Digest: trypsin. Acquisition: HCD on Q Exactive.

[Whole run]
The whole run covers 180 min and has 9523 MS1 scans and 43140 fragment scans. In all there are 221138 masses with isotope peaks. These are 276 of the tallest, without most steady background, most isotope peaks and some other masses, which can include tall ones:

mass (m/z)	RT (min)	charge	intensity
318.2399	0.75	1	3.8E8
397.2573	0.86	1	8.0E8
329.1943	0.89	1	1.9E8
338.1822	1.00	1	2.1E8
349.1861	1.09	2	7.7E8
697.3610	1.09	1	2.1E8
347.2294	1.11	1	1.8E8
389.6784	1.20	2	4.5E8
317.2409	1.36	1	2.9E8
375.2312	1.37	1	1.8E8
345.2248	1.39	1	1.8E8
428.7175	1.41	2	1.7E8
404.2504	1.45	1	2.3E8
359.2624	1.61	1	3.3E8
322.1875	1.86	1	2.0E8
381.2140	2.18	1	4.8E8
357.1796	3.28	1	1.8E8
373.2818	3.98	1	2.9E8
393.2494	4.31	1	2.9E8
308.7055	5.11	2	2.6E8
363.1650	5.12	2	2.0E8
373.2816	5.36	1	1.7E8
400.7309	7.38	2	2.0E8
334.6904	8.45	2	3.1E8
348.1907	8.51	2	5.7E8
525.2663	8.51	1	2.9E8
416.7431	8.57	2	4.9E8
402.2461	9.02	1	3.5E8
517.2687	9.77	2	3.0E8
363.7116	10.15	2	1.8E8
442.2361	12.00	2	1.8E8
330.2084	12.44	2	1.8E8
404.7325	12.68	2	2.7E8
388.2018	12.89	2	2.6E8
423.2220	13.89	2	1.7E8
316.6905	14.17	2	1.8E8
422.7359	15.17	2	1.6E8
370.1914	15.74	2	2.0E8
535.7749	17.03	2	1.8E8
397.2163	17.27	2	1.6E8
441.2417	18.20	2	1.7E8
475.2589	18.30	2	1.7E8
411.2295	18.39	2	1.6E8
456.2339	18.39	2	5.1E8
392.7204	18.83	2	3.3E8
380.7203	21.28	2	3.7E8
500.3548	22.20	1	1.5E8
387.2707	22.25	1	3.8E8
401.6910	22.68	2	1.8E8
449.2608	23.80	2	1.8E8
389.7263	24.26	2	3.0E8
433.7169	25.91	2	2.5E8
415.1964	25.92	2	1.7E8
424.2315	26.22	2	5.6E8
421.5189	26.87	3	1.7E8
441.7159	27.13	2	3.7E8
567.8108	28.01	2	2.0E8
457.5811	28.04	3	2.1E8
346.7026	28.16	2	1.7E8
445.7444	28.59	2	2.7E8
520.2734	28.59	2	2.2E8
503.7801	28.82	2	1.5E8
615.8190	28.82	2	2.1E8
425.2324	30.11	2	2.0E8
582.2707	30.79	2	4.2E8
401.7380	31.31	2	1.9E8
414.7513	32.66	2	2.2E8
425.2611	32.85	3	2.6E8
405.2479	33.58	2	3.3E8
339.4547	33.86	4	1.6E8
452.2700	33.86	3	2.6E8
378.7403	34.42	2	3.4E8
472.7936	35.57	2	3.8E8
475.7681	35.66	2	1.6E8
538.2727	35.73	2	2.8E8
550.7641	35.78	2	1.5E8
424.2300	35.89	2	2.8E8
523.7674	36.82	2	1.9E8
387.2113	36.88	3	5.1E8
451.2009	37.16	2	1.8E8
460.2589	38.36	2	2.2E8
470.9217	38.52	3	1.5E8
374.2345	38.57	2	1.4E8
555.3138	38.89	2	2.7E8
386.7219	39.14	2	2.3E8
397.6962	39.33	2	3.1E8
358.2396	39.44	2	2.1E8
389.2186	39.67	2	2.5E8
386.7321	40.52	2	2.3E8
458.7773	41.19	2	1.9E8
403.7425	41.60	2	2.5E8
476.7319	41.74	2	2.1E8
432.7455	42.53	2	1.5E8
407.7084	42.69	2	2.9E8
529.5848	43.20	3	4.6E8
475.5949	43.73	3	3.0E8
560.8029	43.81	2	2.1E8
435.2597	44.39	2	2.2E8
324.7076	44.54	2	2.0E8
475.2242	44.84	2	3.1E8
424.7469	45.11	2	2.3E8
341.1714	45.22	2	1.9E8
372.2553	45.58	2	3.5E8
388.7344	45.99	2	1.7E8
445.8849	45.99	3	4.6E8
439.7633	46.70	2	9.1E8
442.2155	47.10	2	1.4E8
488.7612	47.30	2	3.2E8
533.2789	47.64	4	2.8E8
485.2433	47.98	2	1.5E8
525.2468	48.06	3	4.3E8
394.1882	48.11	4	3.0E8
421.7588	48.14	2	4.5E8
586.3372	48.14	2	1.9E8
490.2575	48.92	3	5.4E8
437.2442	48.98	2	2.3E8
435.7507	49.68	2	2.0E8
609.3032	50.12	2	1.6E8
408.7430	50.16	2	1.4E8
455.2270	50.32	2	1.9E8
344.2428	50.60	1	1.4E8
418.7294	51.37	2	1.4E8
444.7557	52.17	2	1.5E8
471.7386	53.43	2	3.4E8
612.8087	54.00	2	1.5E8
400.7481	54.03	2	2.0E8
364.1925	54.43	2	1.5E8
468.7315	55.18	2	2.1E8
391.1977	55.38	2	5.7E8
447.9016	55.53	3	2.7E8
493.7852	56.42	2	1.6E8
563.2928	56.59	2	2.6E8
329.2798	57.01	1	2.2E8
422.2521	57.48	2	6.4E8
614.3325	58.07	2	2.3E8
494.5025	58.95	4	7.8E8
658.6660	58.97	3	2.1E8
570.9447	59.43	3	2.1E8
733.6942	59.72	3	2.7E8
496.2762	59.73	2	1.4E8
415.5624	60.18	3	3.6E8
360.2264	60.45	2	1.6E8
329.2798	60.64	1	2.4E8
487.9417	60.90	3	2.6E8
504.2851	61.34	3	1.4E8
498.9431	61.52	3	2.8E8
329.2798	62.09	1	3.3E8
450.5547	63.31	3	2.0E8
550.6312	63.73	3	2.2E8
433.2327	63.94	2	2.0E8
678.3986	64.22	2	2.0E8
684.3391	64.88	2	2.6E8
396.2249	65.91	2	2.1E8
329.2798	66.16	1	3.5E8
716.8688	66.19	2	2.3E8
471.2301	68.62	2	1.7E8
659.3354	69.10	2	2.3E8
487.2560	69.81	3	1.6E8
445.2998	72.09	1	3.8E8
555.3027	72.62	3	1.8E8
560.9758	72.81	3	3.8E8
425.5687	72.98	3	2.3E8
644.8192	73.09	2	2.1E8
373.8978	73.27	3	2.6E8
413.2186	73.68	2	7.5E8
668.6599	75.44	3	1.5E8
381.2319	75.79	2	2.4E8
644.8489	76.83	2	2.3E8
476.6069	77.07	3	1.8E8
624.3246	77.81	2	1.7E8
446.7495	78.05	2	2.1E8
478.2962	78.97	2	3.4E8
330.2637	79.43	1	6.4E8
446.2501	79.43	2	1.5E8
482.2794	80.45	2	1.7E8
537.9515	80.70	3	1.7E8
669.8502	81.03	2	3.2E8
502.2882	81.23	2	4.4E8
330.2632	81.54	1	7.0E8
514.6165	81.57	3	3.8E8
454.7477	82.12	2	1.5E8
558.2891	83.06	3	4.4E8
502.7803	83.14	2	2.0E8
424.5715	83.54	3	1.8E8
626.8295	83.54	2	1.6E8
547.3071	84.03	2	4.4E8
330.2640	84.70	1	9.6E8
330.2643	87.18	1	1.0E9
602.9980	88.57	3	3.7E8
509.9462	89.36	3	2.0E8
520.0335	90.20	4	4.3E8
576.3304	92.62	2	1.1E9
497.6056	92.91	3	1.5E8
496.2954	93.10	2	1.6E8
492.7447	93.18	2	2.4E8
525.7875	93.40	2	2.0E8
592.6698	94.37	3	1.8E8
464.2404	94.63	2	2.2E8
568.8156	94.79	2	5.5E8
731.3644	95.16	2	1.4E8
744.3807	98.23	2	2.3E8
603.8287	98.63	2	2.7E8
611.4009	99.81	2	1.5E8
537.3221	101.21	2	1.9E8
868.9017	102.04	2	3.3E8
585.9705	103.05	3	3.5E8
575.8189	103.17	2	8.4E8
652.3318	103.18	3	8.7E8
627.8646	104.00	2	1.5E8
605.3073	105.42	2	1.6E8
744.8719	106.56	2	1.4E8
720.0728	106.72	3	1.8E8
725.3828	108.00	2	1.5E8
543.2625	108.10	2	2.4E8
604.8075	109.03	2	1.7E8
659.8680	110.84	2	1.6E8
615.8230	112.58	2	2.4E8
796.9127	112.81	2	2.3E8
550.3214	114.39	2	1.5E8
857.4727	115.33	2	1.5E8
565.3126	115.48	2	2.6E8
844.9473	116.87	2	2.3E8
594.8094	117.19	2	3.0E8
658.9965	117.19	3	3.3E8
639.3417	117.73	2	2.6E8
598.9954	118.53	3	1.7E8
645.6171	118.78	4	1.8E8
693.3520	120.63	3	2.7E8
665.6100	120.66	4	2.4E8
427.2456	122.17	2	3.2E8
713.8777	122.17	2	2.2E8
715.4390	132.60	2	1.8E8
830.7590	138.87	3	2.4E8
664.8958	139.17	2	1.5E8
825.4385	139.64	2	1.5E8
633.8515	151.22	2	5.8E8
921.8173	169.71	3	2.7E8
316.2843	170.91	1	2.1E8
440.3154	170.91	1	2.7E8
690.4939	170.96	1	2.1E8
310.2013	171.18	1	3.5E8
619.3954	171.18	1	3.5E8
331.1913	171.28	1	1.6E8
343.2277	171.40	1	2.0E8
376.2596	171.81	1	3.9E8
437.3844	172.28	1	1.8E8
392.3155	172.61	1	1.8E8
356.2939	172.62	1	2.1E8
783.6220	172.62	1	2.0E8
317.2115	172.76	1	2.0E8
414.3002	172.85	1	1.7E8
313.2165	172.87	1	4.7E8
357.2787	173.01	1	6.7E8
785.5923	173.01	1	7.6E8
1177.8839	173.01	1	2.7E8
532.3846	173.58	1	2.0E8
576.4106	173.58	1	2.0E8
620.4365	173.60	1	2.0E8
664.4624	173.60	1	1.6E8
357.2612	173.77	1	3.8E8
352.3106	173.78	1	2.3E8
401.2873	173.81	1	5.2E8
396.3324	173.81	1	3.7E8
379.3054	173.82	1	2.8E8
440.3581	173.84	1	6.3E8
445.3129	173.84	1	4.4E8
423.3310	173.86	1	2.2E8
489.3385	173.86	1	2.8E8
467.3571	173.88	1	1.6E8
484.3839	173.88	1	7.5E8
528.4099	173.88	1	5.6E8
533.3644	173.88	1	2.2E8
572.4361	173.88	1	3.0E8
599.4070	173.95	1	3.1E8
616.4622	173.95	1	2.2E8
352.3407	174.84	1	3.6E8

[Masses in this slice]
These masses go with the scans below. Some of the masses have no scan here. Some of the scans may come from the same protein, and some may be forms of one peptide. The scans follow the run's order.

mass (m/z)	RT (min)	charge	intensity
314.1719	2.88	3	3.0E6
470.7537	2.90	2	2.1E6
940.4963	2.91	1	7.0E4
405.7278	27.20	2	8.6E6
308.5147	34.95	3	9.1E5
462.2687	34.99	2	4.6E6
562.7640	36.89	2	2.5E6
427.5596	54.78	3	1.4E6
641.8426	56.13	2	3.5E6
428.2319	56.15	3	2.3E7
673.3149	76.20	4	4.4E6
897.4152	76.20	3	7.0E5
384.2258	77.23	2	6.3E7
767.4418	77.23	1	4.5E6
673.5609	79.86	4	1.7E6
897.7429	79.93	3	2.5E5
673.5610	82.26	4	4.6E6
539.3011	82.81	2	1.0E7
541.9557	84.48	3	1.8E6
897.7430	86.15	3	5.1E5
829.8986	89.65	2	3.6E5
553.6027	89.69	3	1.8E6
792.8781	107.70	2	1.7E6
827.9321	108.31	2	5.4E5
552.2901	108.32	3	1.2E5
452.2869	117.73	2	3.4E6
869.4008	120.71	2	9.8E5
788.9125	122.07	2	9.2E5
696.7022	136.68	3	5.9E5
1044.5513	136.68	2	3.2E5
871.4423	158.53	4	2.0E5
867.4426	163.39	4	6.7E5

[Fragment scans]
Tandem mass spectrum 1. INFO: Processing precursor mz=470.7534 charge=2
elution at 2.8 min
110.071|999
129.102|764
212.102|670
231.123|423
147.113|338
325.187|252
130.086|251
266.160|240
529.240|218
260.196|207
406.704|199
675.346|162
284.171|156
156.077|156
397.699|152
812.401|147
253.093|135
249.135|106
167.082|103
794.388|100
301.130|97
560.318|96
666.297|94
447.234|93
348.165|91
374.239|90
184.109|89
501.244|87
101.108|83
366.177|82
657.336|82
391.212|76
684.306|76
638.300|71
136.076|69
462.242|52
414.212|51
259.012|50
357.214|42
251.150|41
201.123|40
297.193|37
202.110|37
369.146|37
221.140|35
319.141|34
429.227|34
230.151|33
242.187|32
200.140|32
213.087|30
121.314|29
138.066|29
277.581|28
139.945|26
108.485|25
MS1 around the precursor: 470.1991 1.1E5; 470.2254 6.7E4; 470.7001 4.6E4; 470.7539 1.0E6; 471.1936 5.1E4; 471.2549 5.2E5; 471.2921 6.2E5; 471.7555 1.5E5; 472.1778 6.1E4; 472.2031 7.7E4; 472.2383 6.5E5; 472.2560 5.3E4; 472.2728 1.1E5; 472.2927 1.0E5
Assigned peaks: 101.11 is a1; 110.07 is H immonium; 129.10 is y1-H2O; 130.09 is y1-NH3; 136.08 is Y immonium; 147.11 is y1; 249.14 is b2-NH3; 253.09 is internal HD; 266.16 is b2; 284.17 is y2; 301.13 is internal YH; 366.18 is internal HDL; 397.70 is b6^2; 406.70 is y6^2; 414.21 is internal LYH; 447.23 is y3; 462.24 is parent-NH3^2; 529.24 is internal HDLY; 560.32 is y4; 657.34 is b5; 675.35 is y5; 794.39 is b6; 812.40 is y6
Ranked matches:
1. KHDLYHK (0.99)

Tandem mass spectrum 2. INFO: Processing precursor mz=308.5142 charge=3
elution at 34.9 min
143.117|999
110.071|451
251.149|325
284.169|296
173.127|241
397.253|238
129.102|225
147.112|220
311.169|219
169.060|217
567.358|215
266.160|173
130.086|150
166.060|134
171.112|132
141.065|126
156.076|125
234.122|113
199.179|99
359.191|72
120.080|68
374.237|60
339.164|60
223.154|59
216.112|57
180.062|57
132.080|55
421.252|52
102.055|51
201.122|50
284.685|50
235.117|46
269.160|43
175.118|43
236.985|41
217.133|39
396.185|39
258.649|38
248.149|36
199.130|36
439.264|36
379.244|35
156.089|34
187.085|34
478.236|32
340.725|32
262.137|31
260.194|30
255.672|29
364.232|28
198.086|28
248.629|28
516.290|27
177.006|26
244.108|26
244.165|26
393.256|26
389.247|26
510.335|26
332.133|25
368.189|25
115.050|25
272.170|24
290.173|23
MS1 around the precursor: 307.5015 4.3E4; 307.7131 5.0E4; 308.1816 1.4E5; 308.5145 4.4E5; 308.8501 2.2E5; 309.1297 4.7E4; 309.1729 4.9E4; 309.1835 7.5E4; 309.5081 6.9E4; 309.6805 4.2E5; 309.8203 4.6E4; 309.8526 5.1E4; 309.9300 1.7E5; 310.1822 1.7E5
Assigned peaks: 102.06 is a1; 110.07 is H immonium; 129.10 is y1-H2O; 130.09 is y1-NH3; 147.11 is y1; 169.06 is b2-H2O; 199.13 is y3^2; 255.67 is y4^2; 266.16 is y2-H2O; 284.17 is y2; 339.16 is b4-H2O; 340.73 is y6^2; 364.23 is internal IIH; 379.24 is y3-H2O; 396.19 is b5-H2O; 397.25 is y3; 421.25 is internal GIIH; 510.34 is y4; 567.36 is y5
Ranked matches:
1. EGGIGIIHK (0.99)

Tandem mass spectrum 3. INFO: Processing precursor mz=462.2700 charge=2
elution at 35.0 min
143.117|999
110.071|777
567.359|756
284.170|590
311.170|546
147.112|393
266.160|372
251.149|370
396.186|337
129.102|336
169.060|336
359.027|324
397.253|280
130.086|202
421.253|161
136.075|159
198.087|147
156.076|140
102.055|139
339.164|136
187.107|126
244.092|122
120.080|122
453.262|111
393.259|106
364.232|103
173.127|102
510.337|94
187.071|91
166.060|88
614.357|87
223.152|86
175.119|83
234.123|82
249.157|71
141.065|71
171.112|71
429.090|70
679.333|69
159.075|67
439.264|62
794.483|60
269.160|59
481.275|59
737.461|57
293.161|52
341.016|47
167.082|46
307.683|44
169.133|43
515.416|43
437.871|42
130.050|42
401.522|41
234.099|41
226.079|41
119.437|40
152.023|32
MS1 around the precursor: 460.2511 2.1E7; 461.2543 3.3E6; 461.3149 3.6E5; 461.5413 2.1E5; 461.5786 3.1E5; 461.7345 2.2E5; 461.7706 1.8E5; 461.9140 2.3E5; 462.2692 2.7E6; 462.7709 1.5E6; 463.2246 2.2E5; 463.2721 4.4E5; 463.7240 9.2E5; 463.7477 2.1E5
Same neutral mass as scan 2, at another charge and at about the same time. Shared peaks include scan 2's y1, y2, y3, y4 and y5.
Assigned peaks: 102.06 is a1; 110.07 is H immonium; 129.10 is y1-H2O; 130.09 is y1-NH3; 143.12 is internal GI-CO; 147.11 is y1; 159.08 is a2; 169.06 is b2-H2O; 171.11 is internal GI; 187.07 is b2; 223.15 is internal IH-CO; 226.08 is b3-H2O; 244.09 is b3; 251.15 is internal IH; 266.16 is y2-H2O; 284.17 is y2; 339.16 is b4-H2O; 364.23 is internal IIH; 396.19 is b5-H2O; 397.25 is y3; 421.25 is internal GIIH; 453.26 is parent-H2O^2; 510.34 is y4; 567.36 is y5; 737.46 is y7; 794.48 is y8
Ranked matches:
1. EGGIGIIHK (0.99)

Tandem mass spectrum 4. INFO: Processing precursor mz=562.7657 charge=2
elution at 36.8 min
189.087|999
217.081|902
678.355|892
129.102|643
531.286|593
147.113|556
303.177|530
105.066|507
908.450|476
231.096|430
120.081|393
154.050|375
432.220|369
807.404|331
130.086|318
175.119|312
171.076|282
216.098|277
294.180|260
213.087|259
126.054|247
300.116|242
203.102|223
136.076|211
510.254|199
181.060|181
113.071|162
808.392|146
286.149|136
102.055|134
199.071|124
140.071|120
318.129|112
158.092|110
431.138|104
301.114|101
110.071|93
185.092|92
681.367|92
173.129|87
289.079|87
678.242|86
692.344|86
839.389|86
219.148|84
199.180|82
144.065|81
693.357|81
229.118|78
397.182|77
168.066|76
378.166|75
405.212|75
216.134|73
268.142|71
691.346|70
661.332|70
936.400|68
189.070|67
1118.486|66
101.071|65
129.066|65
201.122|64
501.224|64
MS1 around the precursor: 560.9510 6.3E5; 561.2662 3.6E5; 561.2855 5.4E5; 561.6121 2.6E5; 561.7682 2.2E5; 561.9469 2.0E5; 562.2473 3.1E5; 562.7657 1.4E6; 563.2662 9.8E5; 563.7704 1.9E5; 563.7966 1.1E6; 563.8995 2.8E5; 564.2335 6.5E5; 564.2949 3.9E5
Assigned peaks: 101.07 is Q immonium; 102.06 is E immonium; 120.08 is F immonium; 158.09 is y1-NH3; 175.12 is y1; 189.09 is a2; 199.07 is b2-H2O; 201.12 is internal VE-CO; 203.10 is internal ET-CO; 213.09 is internal ET-H2O; 217.08 is b2; 229.12 is internal VE; 231.10 is internal ET; 286.15 is y2-NH3; 300.12 is b3-H2O; 303.18 is y2; 318.13 is b3; 378.17 is internal TEF; 432.22 is y3; 531.29 is y4; 661.33 is y5-NH3; 678.36 is y5; 807.40 is y6; 908.45 is y7
Ranked matches:
1. SETEFVEQR (0.99)

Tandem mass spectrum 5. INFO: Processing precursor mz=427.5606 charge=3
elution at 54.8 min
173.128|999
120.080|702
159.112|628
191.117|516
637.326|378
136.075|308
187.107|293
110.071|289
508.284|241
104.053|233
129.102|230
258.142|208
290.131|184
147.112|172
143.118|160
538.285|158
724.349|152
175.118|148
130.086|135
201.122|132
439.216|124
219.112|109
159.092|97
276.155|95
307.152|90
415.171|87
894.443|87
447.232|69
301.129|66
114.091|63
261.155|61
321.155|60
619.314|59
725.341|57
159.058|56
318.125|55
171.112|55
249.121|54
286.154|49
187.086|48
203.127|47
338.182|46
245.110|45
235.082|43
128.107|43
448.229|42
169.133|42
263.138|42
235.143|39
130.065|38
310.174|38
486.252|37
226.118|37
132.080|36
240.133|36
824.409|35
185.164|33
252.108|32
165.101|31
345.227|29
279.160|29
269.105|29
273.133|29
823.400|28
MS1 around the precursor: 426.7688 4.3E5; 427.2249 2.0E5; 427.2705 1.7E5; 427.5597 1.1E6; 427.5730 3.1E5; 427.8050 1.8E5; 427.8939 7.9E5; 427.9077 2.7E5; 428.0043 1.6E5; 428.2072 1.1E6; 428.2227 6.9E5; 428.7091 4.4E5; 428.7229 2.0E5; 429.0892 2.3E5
Assigned peaks: 110.07 is H immonium; 129.10 is y1-H2O; 130.09 is y1-NH3; 136.08 is Y immonium; 147.11 is y1; 173.13 is a2; 201.12 is b2; 240.13 is internal SVA-H2O; 258.14 is internal SVA; 310.17 is y2; 415.17 is internal YNH; 439.22 is y7-NH3^2; 447.23 is y3; 486.25 is b9^2; 823.40 is y6; 894.44 is y7
Ranked matches:
1. SLSVAVYNHYK (0.99)

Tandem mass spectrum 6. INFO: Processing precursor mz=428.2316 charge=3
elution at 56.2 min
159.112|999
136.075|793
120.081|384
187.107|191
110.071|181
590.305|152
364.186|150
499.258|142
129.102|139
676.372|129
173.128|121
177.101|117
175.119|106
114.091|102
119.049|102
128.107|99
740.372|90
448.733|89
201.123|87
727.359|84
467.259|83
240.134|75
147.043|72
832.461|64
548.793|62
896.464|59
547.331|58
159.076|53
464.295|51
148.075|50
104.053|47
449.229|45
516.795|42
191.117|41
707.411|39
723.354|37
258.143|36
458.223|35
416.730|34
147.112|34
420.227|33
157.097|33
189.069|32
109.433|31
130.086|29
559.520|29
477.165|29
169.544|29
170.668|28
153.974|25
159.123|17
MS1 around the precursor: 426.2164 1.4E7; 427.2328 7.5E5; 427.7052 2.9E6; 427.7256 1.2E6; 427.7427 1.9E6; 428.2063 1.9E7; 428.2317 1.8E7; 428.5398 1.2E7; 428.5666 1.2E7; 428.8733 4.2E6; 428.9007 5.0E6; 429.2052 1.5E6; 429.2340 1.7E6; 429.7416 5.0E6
Assigned peaks: 104.05 is M immonium; 120.08 is F immonium; 129.10 is y1-H2O; 130.09 is y1-NH3; 147.11 is y1; 157.10 is internal GV; 159.08 is internal TG; 159.11 is a2; 173.13 is internal VT-CO; 187.11 is b2; 201.12 is internal VT; 240.13 is internal VTG-H2O; 258.14 is internal VTG; 420.23 is y6^2; 448.73 is y7^2; 464.30 is y3; 467.26 is y8-CH4SO^2; 499.26 is y8^2; 516.80 is y9-CH4SO^2; 547.33 is y4-CH4SO; 548.79 is y9^2; 676.37 is y5-CH4SO; 740.37 is y5; 832.46 is y7-CH4SO; 896.46 is y7
Ranked matches:
1. SVVTGVEM(ox)FR(me)K (0.85)
2. none of these (0.15)

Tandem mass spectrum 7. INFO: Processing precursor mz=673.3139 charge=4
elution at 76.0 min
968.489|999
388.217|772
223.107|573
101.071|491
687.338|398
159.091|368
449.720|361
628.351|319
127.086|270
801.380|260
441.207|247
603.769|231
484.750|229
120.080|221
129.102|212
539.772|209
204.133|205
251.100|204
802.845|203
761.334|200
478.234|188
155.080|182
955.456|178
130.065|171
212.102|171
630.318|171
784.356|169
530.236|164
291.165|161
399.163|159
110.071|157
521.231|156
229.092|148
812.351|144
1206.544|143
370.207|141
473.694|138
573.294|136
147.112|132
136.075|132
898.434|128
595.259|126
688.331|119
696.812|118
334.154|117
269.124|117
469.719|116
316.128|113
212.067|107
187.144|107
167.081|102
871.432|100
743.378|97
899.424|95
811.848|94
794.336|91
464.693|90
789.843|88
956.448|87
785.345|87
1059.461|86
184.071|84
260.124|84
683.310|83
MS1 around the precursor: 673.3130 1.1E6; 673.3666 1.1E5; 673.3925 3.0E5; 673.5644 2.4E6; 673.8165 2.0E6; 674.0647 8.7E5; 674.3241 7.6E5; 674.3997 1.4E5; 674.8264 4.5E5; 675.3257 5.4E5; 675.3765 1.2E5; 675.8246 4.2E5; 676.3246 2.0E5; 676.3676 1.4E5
Assigned peaks: 101.07 is Q immonium; 110.07 is H immonium; 120.08 is F immonium; 127.09 is internal GP-CO; 129.10 is y1-H2O; 147.11 is y1; 155.08 is internal GP; 159.09 is W immonium; 204.13 is y2; 212.07 is b2-NH3; 212.10 is internal PN; 229.09 is b2; 269.12 is internal GPN; 291.17 is y3; 316.13 is b10^3; 334.15 is internal FW; 370.21 is y4-H2O; 388.22 is y4; 441.21 is y10-NH3^2; 449.72 is y10^2; 464.69 is b10-H2O^2; 469.72 is y11-NH3^2; 473.69 is b10^2; 478.23 is y11^2; 521.23 is b11-H2O^2; 530.24 is b11^2; 573.29 is y6; 595.26 is b12-NH3^2; 603.77 is b12^2; 630.32 is y7; 687.34 is y8; 696.81 is b13^2; 761.33 is b14^2; 784.36 is y9-NH3; 801.38 is y9; 802.85 is b15-H2O^2; 811.85 is b15^2; 812.35 is b15^2 M+1; 898.43 is y10; 955.46 is y11; 1059.46 is b11; 1206.54 is b12
Ranked matches:
1. NNGGGHANHSLFWETIGPNGGGQPSGK (0.99)

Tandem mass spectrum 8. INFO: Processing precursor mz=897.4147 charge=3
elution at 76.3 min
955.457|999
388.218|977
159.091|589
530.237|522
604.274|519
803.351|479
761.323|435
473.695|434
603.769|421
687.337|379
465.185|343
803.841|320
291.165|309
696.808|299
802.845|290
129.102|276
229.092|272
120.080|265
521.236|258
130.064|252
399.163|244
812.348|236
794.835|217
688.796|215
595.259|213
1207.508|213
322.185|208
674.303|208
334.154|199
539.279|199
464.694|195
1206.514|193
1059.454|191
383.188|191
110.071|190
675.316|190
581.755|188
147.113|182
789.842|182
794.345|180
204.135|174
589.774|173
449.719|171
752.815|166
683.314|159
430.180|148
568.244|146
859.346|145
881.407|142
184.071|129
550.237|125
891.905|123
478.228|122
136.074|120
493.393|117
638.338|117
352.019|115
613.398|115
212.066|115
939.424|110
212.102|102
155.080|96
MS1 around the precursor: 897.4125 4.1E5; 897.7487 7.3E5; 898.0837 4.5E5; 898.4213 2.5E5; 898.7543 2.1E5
The same neutral mass as scan 7, at another charge and at about the same time. The peaks in common include scan 7's y1, y2, y3, y4, y8, y10^2, y11 and y11^2.
Assigned peaks: 110.07 is H immonium; 120.08 is F immonium; 129.10 is y1-H2O; 147.11 is y1; 155.08 is internal GP; 159.09 is W immonium; 204.14 is y2; 212.07 is b2-NH3; 212.10 is internal PN; 229.09 is b2; 291.17 is y3; 334.15 is internal FW; 388.22 is y4; 430.18 is b9^2; 449.72 is y10^2; 464.69 is b10-H2O^2; 465.19 is b10-NH3^2; 473.70 is b10^2; 478.23 is y11^2; 521.24 is b11-H2O^2; 530.24 is b11^2; 595.26 is b12-NH3^2; 603.77 is b12^2; 604.27 is b12^2 M+1; 687.34 is y8; 696.81 is b13^2; 752.82 is b14-NH3^2; 761.32 is b14^2; 802.85 is b15-H2O^2; 803.35 is b15-NH3^2; 859.35 is b9; 881.41 is y10-NH3; 955.46 is y11; 1059.45 is b11; 1206.51 is b12; 1207.51 is b12 M+1
Ranked matches:
1. NNGGGHANHSLFWETIGPNGGGQPSGK (0.99)

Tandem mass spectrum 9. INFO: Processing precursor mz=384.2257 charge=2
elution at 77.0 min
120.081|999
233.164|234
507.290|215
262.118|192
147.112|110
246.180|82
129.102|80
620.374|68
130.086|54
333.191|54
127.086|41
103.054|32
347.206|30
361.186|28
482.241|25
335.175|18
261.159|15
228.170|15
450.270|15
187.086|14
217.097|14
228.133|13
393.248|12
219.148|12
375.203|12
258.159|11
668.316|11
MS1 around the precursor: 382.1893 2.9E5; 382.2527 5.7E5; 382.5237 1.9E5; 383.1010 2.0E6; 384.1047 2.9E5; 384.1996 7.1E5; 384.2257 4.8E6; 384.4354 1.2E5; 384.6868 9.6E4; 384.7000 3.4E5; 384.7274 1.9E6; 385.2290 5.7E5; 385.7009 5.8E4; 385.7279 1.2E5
Assigned peaks: 120.08 is F immonium; 129.10 is y1-H2O; 130.09 is y1-NH3; 147.11 is y1; 228.13 is internal LGG; 228.17 is y2-H2O; 233.16 is a2; 246.18 is y2; 261.16 is b2; 262.12 is internal GGF; 347.21 is a4; 361.19 is internal GGFV; 375.20 is b4; 393.25 is y3; 450.27 is y4; 507.29 is y5; 620.37 is y6
Ranked matches:
1. FLGGFVK (0.99)

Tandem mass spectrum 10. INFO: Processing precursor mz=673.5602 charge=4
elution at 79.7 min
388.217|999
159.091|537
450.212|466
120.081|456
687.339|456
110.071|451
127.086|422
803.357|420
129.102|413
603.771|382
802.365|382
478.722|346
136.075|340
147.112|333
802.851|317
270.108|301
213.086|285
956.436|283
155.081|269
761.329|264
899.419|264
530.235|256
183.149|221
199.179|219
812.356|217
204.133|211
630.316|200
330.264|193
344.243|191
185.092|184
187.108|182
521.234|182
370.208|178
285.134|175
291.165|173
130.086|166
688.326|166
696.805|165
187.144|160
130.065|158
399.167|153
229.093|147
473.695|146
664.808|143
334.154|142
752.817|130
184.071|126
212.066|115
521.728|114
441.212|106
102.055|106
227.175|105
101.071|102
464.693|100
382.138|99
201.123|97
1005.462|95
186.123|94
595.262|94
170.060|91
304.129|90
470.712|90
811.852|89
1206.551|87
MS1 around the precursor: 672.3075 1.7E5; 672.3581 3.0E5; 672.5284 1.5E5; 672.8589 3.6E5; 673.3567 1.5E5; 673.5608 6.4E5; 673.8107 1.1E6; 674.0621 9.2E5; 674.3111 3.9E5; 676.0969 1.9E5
Compared with scan 7, this peptide measures about 0.99 Da heavier. Recurring here: that scan's b14^2, b15^2, y1, y2, y3, y4, y7 and y8. Shifted by that mass, divided by the ion's charge: scan 7's y9 to 802.37, y10 to 899.42, y10^2 to 450.21, y11 to 956.44, y11^2 to 478.72.
Assigned peaks: 101.07 is Q immonium; 102.06 is E immonium; 110.07 is H immonium; 120.08 is F immonium; 127.09 is internal GP-CO; 129.10 is y1-H2O; 130.09 is y1-NH3; 147.11 is y1; 155.08 is internal GP; 159.09 is W immonium; 185.09 is internal PS; 186.12 is y2-H2O; 187.11 is y2-NH3; 201.12 is internal SL; 204.13 is y2; 212.07 is b2-NH3; 213.09 is internal PN(deam); 229.09 is b2; 270.11 is internal GPN(deam); 291.17 is y3; 334.15 is internal FW; 370.21 is y4-H2O; 388.22 is y4; 441.21 is y10-H2O^2; 450.21 is y10^2; 464.69 is b10-H2O^2; 473.70 is b10^2; 478.72 is y11^2; 521.23 is b11-H2O^2; 521.73 is b11-NH3^2; 530.24 is b11^2; 595.26 is b12-NH3^2; 603.77 is b12^2; 630.32 is y7; 687.34 is y8; 696.81 is b13^2; 752.82 is b14-NH3^2; 761.33 is b14^2; 802.37 is y9; 802.85 is b15-H2O^2; 803.36 is b15-H2O^2 M+1; 811.85 is b15^2; 899.42 is y10; 956.44 is y11
Ranked matches:
1. NNGGGHANHSLFWETIGPN(deam)GGGQPSGK (0.98)

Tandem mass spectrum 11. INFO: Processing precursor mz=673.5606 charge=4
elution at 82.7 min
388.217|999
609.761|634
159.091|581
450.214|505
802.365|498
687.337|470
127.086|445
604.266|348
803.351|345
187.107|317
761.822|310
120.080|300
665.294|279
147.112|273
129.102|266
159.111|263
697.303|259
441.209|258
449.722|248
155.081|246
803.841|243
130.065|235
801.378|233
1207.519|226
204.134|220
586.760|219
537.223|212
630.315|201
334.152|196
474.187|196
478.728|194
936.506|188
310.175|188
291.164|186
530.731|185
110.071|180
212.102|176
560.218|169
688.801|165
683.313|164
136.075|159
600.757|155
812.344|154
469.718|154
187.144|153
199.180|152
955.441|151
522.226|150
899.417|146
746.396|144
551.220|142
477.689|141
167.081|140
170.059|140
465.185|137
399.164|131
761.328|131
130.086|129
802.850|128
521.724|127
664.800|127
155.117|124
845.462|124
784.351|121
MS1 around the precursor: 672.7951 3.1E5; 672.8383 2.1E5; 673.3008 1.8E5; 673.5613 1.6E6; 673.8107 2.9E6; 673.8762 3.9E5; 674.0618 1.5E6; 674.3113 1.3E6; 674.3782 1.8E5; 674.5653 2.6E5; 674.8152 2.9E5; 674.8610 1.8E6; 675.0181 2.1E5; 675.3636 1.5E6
The same precursor as scan 10, but 3 min later. A modification may sit on another residue here, which would move the fragments between the two sites. Recurring here: that scan's y1, y2, y3, y4, y7 and y8.
Assigned peaks: 110.07 is H immonium; 120.08 is F immonium; 127.09 is internal GP-CO; 129.10 is y1-H2O; 130.09 is y1-NH3; 147.11 is y1; 155.08 is internal GP; 159.09 is W immonium; 187.11 is y2-NH3; 204.13 is y2; 212.10 is internal PN; 291.16 is y3; 334.15 is internal FW; 388.22 is y4; 441.21 is y10-NH3^2; 449.72 is y10^2; 465.19 is b10-H2O^2; 469.72 is y11-NH3^2; 474.19 is b10^2; 521.72 is b11-H2O^2; 522.23 is b11-H2O^2 M+1; 530.73 is b11^2; 604.27 is b12^2; 630.32 is y7; 687.34 is y8; 697.30 is b13^2; 761.82 is b14^2; 784.35 is y9-NH3; 801.38 is y9; 803.35 is b15-H2O^2; 803.84 is b15-NH3^2; 812.34 is b15^2; 955.44 is y11; 1207.52 is b12
Ranked matches:
1. NN(deam)GGGHANHSLFWETIGPNGGGQPSGK (0.75)
2. N(deam)NGGGHANHSLFWETIGPNGGGQPSGK (0.15)
3. NNGGGHAN(deam)HSLFWETIGPNGGGQPSGK (0.10)

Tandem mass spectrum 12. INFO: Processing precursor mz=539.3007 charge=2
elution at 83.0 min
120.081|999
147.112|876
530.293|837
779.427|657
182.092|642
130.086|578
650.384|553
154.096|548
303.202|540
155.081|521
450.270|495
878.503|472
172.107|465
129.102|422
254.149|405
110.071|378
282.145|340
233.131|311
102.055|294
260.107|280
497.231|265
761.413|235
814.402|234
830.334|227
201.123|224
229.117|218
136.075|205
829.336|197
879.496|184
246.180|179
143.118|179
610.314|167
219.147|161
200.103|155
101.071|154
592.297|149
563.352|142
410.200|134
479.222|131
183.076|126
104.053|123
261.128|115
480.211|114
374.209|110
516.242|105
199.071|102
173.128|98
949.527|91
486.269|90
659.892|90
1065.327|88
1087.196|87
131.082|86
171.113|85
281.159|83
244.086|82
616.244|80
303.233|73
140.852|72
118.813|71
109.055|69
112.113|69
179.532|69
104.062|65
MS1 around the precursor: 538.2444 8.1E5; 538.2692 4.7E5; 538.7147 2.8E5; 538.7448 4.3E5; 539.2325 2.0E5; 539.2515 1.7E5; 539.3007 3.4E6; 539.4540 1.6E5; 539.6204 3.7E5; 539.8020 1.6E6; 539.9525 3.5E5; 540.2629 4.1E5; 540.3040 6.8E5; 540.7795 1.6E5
Assigned peaks: 101.07 is a1; 102.06 is E immonium; 120.08 is F immonium; 129.10 is y1-H2O; 130.09 is y1-NH3; 143.12 is internal AV-CO; 147.11 is y1; 171.11 is internal AV; 172.11 is a2; 173.13 is internal SI-CO; 182.09 is b2-H2O; 183.08 is b2-NH3; 200.10 is b2; 201.12 is internal SI; 229.12 is internal VE; 246.18 is y2; 281.16 is b3-H2O; 282.15 is b3-NH3; 303.20 is y3; 410.20 is b4-H2O; 450.27 is y4; 497.23 is b5-H2O; 530.29 is parent-H2O^2; 563.35 is y5; 610.31 is b6-H2O; 650.38 is y6; 761.41 is y7-H2O; 779.43 is y7; 814.40 is b8-H2O; 878.50 is y8; 949.53 is y9
Ranked matches:
1. QAVESIFGVK (0.99)

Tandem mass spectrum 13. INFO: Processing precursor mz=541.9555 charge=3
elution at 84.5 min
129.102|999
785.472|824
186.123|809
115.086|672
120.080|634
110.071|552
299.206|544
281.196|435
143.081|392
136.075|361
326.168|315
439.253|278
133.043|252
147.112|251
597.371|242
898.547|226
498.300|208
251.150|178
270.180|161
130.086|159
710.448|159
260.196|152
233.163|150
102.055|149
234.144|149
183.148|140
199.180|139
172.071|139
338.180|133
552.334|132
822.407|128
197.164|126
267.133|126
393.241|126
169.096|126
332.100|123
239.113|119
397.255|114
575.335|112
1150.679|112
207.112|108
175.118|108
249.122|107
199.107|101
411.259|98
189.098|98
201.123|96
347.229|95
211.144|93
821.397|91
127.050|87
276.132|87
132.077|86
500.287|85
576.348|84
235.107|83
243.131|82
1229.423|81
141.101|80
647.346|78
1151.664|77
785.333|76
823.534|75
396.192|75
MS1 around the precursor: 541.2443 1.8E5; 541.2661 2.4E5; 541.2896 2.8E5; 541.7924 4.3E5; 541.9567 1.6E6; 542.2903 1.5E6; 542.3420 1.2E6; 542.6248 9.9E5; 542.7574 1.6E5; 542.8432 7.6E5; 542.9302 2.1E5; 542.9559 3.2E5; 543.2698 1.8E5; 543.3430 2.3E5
Assigned peaks: 102.06 is E immonium; 110.07 is H immonium; 115.09 is a2; 129.10 is y1-H2O; 130.09 is y1-NH3; 133.04 is C(cam) immonium; 143.08 is b2; 147.11 is y1; 260.20 is y2; 332.10 is internal GNC(cam); 338.18 is internal VTH; 397.26 is y3; 498.30 is y4; 597.37 is y5; 647.35 is y11-NH3^2; 710.45 is y6; 823.53 is y7; 1150.68 is y10
Ranked matches:
1. AAGNC(cam)PTELLVTHLK (0.99)

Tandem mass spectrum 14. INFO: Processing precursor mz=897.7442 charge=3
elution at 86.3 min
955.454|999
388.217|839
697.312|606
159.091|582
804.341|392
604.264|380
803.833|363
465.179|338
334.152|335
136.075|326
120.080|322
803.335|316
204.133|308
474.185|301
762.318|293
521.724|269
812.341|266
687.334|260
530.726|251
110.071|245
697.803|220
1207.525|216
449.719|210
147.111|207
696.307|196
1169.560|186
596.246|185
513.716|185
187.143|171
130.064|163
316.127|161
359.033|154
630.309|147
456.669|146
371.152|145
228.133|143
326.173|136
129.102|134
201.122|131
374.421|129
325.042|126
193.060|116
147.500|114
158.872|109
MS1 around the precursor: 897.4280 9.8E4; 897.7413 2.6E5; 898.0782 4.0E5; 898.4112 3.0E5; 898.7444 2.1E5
Same neutral mass as scan 10, at another charge, but 7 min later. A modification may sit on another residue here, which would move the fragments between the two sites. Recurring here: that scan's y1, y2, y4, y7 and y8.
Assigned peaks: 110.07 is H immonium; 120.08 is F immonium; 129.10 is y1-H2O; 147.11 is y1; 159.09 is W immonium; 201.12 is internal SL; 204.13 is y2; 316.13 is internal WE; 334.15 is internal FW; 388.22 is y4; 449.72 is y10^2; 465.18 is b10-H2O^2; 474.19 is b10^2; 521.72 is b11-H2O^2; 530.73 is b11^2; 604.26 is b12^2; 630.31 is y7; 687.33 is y8; 697.31 is b13^2; 803.34 is b15-H2O^2; 803.83 is b15-NH3^2; 804.34 is b15-NH3^2 M+1; 812.34 is b15^2; 955.45 is y11; 1169.56 is y13; 1207.53 is b12
Ranked matches:
1. NN(deam)GGGHANHSLFWETIGPNGGGQPSGK (0.70)
2. N(deam)NGGGHANHSLFWETIGPNGGGQPSGK (0.10)
3. NNGGGHAN(deam)HSLFWETIGPNGGGQPSGK (0.05)

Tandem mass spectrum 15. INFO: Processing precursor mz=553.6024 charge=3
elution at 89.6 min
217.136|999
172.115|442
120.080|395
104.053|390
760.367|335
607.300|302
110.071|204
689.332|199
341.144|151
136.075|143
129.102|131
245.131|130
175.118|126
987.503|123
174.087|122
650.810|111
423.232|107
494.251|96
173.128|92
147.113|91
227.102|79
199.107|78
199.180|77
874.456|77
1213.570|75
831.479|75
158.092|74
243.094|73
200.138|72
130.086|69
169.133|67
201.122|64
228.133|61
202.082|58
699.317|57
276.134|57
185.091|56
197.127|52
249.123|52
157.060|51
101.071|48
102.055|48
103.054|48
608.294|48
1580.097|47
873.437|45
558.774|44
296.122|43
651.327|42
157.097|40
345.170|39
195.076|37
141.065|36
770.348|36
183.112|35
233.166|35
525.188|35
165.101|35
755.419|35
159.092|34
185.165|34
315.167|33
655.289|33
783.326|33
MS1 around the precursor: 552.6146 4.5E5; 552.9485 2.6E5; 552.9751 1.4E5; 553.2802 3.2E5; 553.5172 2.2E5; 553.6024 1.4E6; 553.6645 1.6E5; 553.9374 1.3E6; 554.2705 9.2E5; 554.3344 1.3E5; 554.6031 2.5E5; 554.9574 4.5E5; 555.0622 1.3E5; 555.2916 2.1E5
Assigned peaks: 102.06 is E immonium; 104.05 is M immonium; 110.07 is H immonium; 120.08 is F immonium; 157.10 is internal SP-CO; 158.09 is y1-NH3; 174.09 is internal NS-CO; 175.12 is y1; 185.09 is internal SP; 199.11 is internal PE-CO; 200.14 is internal LN-CO; 202.08 is internal NS; 217.14 is a2; 227.10 is internal PE; 228.13 is internal LN; 245.13 is b2; 249.12 is internal FT; 315.17 is internal LNS; 341.14 is internal PEN; 345.17 is y5^2; 423.23 is y3; 494.25 is y8^2; 558.77 is y9^2; 607.30 is y10^2; 650.81 is y11^2; 689.33 is y5; 699.32 is y12-NH3^2; 760.37 is y6; 987.50 is y8
Ranked matches:
1. MLNSPENIAHEFTR (0.99)

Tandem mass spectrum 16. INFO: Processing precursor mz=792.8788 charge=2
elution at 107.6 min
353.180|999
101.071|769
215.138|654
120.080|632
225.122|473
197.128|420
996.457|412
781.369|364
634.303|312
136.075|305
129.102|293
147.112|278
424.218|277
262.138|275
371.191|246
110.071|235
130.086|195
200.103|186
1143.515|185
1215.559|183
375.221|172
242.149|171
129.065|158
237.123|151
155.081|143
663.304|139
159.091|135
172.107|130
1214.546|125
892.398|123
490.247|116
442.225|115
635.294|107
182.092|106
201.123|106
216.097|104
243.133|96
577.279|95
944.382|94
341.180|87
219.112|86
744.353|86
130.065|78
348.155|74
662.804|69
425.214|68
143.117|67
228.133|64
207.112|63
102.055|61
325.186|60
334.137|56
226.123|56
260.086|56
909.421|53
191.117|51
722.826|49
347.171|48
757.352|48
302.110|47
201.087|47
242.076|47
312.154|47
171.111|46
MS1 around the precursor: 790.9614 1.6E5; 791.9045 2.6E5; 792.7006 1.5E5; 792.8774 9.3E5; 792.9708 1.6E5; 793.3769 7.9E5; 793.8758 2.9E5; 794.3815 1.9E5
Assigned peaks: 101.07 is Q immonium; 102.06 is a1; 120.08 is F immonium; 129.10 is y1-H2O; 130.09 is y1-NH3; 147.11 is y1; 172.11 is internal QA-CO; 191.12 is internal AF-CO; 200.10 is internal QA; 215.14 is a2; 216.10 is internal SQ; 219.11 is internal AF; 225.12 is b2-H2O; 242.08 is internal GSD-H2O; 242.15 is internal LQ; 243.13 is b2; 260.09 is internal GSD; 262.14 is y2; 347.17 is internal QAF; 353.18 is b3-H2O; 371.19 is b3; 375.22 is y3; 424.22 is b4-H2O; 442.23 is b4; 490.25 is y4; 577.28 is y5; 634.30 is y6; 662.80 is y12-H2O^2; 663.30 is y12-NH3^2; 781.37 is y7; 892.40 is y8-NH3; 909.42 is y8; 996.46 is y9; 1143.52 is y10; 1214.55 is y11; 1215.56 is y11 M+1
Ranked matches:
1. ELQAFSQFGSDLDK (0.99)

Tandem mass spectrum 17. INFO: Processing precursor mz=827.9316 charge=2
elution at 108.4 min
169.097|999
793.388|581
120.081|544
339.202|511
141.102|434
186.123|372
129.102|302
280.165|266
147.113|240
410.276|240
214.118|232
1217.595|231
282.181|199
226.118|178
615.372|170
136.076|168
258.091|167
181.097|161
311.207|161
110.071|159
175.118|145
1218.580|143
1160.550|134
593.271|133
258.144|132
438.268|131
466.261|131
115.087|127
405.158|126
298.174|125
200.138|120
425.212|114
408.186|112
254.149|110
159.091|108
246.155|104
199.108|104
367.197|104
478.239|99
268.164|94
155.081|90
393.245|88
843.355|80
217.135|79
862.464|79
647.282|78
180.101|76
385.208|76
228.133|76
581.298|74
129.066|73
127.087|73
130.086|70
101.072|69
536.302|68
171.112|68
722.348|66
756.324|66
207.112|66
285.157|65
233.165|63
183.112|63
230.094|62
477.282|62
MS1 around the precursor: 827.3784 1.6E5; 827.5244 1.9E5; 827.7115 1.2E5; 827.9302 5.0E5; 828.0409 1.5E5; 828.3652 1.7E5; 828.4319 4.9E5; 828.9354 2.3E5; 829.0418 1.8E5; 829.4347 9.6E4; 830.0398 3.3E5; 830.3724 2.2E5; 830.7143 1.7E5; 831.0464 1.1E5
Assigned peaks: 120.08 is F immonium; 127.09 is internal GP-CO; 129.10 is y1-H2O; 130.09 is y1-NH3; 141.10 is a2; 147.11 is y1; 155.08 is internal GP; 169.10 is b2; 171.11 is internal LG; 186.12 is internal NV-CO; 214.12 is internal NV; 230.09 is internal PC(cam)-CO; 254.15 is internal VGP; 258.09 is internal PC(cam); 258.14 is y2-H2O; 282.18 is b3; 311.21 is a4; 339.20 is b4; 405.16 is internal PC(cam)F; 410.28 is a5; 438.27 is b5; 477.28 is b6-H2O; 536.30 is y4; 647.28 is internal PC(cam)FIE; 793.39 is y6; 862.46 is b10; 1217.60 is y11
Ranked matches:
1. PALGVGPGNVPC(cam)FIEK (0.90)

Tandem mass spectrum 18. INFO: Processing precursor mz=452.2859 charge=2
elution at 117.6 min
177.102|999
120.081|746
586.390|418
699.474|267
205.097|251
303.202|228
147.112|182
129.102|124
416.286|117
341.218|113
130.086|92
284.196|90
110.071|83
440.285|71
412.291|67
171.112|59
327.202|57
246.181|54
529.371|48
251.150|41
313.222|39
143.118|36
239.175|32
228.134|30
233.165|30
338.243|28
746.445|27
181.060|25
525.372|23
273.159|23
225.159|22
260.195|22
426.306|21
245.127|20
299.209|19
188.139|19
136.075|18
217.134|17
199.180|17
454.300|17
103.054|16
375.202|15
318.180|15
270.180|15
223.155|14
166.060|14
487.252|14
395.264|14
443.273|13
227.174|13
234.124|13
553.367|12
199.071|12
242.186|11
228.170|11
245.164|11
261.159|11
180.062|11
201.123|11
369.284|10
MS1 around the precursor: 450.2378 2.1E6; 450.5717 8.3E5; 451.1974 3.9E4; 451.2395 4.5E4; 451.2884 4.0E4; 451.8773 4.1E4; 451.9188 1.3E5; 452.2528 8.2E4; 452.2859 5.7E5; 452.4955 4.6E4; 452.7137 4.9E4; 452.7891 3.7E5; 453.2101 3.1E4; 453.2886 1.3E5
Assigned peaks: 120.08 is F immonium; 129.10 is y1-H2O; 130.09 is y1-NH3; 143.12 is internal LG-CO; 147.11 is y1; 171.11 is internal LG; 177.10 is a2; 199.18 is internal LI-CO; 205.10 is b2; 227.17 is internal LI; 228.17 is y2-H2O; 233.17 is internal FL-CO; 246.18 is y2; 261.16 is internal FL; 270.18 is internal IGV; 284.20 is internal LGL; 303.20 is y3; 318.18 is b3; 341.22 is internal GLIG; 375.20 is b4; 416.29 is y4; 529.37 is y5; 586.39 is y6; 699.47 is y7
Ranked matches:
1. GFLGLIGVK (0.99)

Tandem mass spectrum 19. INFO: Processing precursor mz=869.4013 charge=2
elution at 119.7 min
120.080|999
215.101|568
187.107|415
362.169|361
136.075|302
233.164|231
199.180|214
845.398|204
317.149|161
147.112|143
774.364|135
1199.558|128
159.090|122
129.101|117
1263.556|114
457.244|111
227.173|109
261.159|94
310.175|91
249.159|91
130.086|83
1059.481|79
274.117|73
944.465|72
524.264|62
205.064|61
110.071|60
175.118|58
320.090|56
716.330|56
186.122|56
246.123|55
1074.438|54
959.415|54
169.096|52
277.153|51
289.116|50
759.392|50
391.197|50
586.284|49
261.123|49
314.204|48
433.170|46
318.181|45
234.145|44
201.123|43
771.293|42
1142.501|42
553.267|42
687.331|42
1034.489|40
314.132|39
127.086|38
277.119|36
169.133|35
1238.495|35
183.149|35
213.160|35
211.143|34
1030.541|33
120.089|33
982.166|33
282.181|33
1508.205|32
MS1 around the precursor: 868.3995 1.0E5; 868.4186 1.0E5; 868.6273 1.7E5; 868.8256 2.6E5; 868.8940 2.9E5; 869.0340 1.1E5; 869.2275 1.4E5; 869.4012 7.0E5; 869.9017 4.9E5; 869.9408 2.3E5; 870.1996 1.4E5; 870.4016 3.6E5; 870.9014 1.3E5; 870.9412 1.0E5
Assigned peaks: 120.08 is F immonium; 129.10 is y1-H2O; 130.09 is y1-NH3; 136.08 is Y immonium; 147.11 is y1; 187.11 is a2; 205.06 is internal GM(ox); 215.10 is b2; 233.16 is internal FL-CO; 261.16 is internal FL; 277.12 is internal EF; 310.18 is y2; 318.18 is internal FLG; 320.09 is internal GM(ox)D; 362.17 is b3; 433.17 is internal LGM(ox)D; 457.24 is y3; 586.28 is y4; 687.33 is y5; 774.36 is y6; 845.40 is y7; 944.47 is y8; 1199.56 is y11-CH4SO; 1263.56 is y11
Ranked matches:
1. DVFLGM(ox)DVASTEFYK (0.99)

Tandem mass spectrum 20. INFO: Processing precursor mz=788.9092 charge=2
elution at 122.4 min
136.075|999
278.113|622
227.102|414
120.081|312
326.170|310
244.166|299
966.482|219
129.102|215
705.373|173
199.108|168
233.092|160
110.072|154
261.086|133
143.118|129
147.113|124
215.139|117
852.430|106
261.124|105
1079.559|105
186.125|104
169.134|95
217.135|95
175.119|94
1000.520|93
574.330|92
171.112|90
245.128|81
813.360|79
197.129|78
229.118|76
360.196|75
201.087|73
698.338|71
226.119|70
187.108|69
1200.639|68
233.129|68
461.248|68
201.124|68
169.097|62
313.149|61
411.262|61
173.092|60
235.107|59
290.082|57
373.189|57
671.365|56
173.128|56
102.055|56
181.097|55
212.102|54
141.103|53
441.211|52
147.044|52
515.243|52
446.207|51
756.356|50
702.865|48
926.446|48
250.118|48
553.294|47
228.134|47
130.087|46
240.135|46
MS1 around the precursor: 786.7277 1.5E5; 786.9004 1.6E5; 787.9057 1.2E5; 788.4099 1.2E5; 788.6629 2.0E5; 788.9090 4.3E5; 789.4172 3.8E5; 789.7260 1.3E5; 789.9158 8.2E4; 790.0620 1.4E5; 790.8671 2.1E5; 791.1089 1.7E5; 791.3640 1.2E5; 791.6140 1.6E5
Assigned peaks: 102.06 is E immonium; 120.08 is F immonium; 173.09 is b2; 175.12 is y1; 360.20 is y3; 461.25 is y4; 574.33 is y5; 702.87 is y12^2; 705.37 is y6; 852.43 is y7; 966.48 is y8; 1079.56 is y9
Ranked matches:
1. ATPEVINFMITQGR (0.99)

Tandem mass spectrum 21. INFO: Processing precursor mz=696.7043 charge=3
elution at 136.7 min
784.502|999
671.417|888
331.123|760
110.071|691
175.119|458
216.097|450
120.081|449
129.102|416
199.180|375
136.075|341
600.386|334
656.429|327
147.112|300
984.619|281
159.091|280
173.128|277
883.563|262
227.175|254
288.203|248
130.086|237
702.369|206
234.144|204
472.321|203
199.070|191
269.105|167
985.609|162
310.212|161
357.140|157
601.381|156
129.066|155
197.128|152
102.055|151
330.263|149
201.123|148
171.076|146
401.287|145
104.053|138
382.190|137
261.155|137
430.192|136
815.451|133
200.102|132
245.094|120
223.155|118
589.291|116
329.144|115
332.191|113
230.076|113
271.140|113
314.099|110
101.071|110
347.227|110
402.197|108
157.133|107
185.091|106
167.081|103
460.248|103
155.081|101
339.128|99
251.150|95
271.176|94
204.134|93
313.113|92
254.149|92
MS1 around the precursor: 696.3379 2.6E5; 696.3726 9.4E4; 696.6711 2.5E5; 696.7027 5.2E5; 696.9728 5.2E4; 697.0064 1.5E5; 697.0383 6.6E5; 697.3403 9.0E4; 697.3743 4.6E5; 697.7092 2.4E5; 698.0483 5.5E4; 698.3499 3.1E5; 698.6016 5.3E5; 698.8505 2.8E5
Assigned peaks: 101.07 is Q immonium; 175.12 is y1; 199.07 is b2-NH3; 216.10 is b2; 230.08 is internal GDG; 271.14 is internal AQA; 271.18 is y2-NH3; 288.20 is y2; 313.11 is b3-H2O; 314.10 is b3-NH3; 329.14 is internal NDV; 331.12 is b3; 401.29 is y3; 402.20 is a4; 430.19 is b4; 472.32 is y4; 600.39 is y5; 671.42 is y6; 784.50 is y7; 883.56 is y8; 984.62 is y9
Ranked matches:
1. TNDVAGDGTTTATVLAQALIR (0.99)

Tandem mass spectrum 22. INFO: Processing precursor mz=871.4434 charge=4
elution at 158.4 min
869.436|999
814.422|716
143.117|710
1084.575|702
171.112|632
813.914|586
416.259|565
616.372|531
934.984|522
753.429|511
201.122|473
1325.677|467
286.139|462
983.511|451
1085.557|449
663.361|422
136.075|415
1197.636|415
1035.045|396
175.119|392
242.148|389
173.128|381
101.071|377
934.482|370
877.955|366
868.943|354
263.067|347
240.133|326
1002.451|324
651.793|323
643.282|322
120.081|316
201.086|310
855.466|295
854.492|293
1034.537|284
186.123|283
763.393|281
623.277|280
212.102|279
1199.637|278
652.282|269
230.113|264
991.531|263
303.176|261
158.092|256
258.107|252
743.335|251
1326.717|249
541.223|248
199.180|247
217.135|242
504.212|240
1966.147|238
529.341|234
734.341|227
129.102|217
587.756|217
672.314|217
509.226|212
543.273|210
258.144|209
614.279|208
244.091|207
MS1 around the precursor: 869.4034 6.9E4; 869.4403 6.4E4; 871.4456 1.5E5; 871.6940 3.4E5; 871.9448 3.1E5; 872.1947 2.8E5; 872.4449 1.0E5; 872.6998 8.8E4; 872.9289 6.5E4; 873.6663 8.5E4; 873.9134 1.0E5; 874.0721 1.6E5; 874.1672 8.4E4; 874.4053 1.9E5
Assigned peaks: 101.07 is Q immonium; 143.12 is a2; 158.09 is y1-NH3; 171.11 is b2; 173.13 is internal IS-CO; 175.12 is y1; 201.09 is internal AE; 201.12 is internal IS; 212.10 is internal QT-H2O; 230.11 is internal QT; 242.15 is internal IQ; 244.09 is internal QD; 258.11 is internal AEG; 258.14 is a3; 263.07 is internal DM(ox); 286.14 is b3; 303.18 is y2; 416.26 is y3; 504.21 is b5; 529.34 is y4; 614.28 is b11-H2O^2; 616.37 is y5; 623.28 is b11^2; 643.28 is b12-NH3^2; 651.79 is b12^2; 663.36 is y12^2; 743.34 is b14-NH3^2; 753.43 is y6; 763.39 is y14^2; 813.91 is y15^2; 814.42 is y15^2 M+1; 854.49 is y7; 868.94 is y16-H2O^2; 869.44 is y16-NH3^2; 877.96 is y16^2; 934.48 is y17^2; 934.98 is y17^2 M+1; 983.51 is y8; 1002.45 is b9; 1034.54 is y19^2; 1035.05 is y19^2 M+1; 1084.58 is y9; 1197.64 is y10
Ranked matches:
1. GLDM(ox)AQK(cam)NAQDGISLIQTAEGALTETHSILQR (0.65)
2. none of these (0.35)

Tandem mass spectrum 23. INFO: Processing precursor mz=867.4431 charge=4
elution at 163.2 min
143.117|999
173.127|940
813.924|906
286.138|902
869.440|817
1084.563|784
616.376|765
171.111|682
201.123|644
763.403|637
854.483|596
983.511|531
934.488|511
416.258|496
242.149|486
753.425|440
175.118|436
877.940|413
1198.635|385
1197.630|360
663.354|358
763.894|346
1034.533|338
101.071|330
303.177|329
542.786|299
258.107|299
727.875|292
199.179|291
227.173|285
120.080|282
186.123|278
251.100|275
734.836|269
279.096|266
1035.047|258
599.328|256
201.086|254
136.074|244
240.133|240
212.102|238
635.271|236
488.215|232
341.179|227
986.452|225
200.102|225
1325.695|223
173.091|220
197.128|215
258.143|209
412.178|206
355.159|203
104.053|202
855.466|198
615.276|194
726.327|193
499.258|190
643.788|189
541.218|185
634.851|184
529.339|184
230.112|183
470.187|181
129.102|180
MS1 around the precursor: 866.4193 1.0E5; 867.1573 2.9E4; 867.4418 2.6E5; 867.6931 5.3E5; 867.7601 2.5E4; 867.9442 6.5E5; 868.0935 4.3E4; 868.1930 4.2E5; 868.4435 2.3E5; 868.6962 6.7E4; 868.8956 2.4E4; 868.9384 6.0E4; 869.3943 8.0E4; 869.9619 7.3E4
Assigned peaks: 101.07 is Q immonium; 104.05 is M immonium; 143.12 is a2; 171.11 is b2; 173.09 is internal TA; 173.13 is internal IS-CO; 175.12 is y1; 199.18 is internal LI-CO; 200.10 is internal AQ; 201.09 is internal AE; 201.12 is internal IS; 212.10 is internal QT-H2O; 227.17 is internal LI; 230.11 is internal QT; 242.15 is internal IQ; 258.11 is internal AEG; 258.14 is a3; 286.14 is b3; 303.18 is y2; 416.26 is y3; 488.22 is b5; 499.26 is internal AQK(cam)N; 529.34 is y4; 542.79 is y9^2; 599.33 is y10^2; 615.28 is b11^2; 616.38 is y5; 634.85 is y11^2; 635.27 is b12-NH3^2; 643.79 is b12^2; 663.35 is y12^2; 727.88 is y13^2; 734.84 is b14-H2O^2; 753.43 is y6; 763.40 is y14^2; 813.92 is y15^2; 854.48 is y7; 869.44 is y16-NH3^2; 877.94 is y16^2; 934.49 is y17^2; 983.51 is y8; 986.45 is b9; 1034.53 is y19^2; 1084.56 is y9; 1197.63 is y10; 1198.64 is y10 M+1; 1325.70 is y12
Ranked matches:
1. GLDMAQK(cam)NAQDGISLIQTAEGALTETHSILQR (0.70)
2. none of these (0.30)

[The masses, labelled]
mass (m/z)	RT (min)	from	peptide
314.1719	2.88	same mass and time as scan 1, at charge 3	KHDLYHK
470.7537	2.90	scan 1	KHDLYHK
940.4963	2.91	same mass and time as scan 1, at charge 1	KHDLYHK
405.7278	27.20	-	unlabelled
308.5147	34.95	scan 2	EGGIGIIHK
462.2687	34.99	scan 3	EGGIGIIHK
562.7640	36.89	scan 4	SETEFVEQR
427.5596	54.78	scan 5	SLSVAVYNHYK
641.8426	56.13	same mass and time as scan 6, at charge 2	SVVTGVEM(ox)FR(me)K
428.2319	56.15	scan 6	SVVTGVEM(ox)FR(me)K
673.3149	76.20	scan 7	NNGGGHANHSLFWETIGPNGGGQPSGK
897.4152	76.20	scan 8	NNGGGHANHSLFWETIGPNGGGQPSGK
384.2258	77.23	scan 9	FLGGFVK
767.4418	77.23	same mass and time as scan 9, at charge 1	FLGGFVK
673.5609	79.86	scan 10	NNGGGHANHSLFWETIGPN(deam)GGGQPSGK
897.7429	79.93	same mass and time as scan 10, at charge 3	NNGGGHANHSLFWETIGPN(deam)GGGQPSGK
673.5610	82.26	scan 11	NN(deam)GGGHANHSLFWETIGPNGGGQPSGK (site uncertain)
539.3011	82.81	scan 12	QAVESIFGVK
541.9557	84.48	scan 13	AAGNC(cam)PTELLVTHLK
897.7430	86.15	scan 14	NN(deam)GGGHANHSLFWETIGPNGGGQPSGK (site uncertain)
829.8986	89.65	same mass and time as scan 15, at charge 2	MLNSPENIAHEFTR
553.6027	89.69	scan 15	MLNSPENIAHEFTR
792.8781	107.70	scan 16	ELQAFSQFGSDLDK
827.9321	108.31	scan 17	PALGVGPGNVPC(cam)FIEK
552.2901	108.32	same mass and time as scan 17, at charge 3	PALGVGPGNVPC(cam)FIEK
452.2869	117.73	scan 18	GFLGLIGVK
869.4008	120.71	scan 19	DVFLGM(ox)DVASTEFYK
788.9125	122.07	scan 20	ATPEVINFMITQGR
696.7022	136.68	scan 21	TNDVAGDGTTTATVLAQALIR
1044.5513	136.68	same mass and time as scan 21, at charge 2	TNDVAGDGTTTATVLAQALIR
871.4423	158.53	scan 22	GLDM(ox)AQK(cam)NAQDGISLIQTAEGALTETHSILQR (uncertain)
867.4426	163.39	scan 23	GLDMAQK(cam)NAQDGISLIQTAEGALTETHSILQR (uncertain)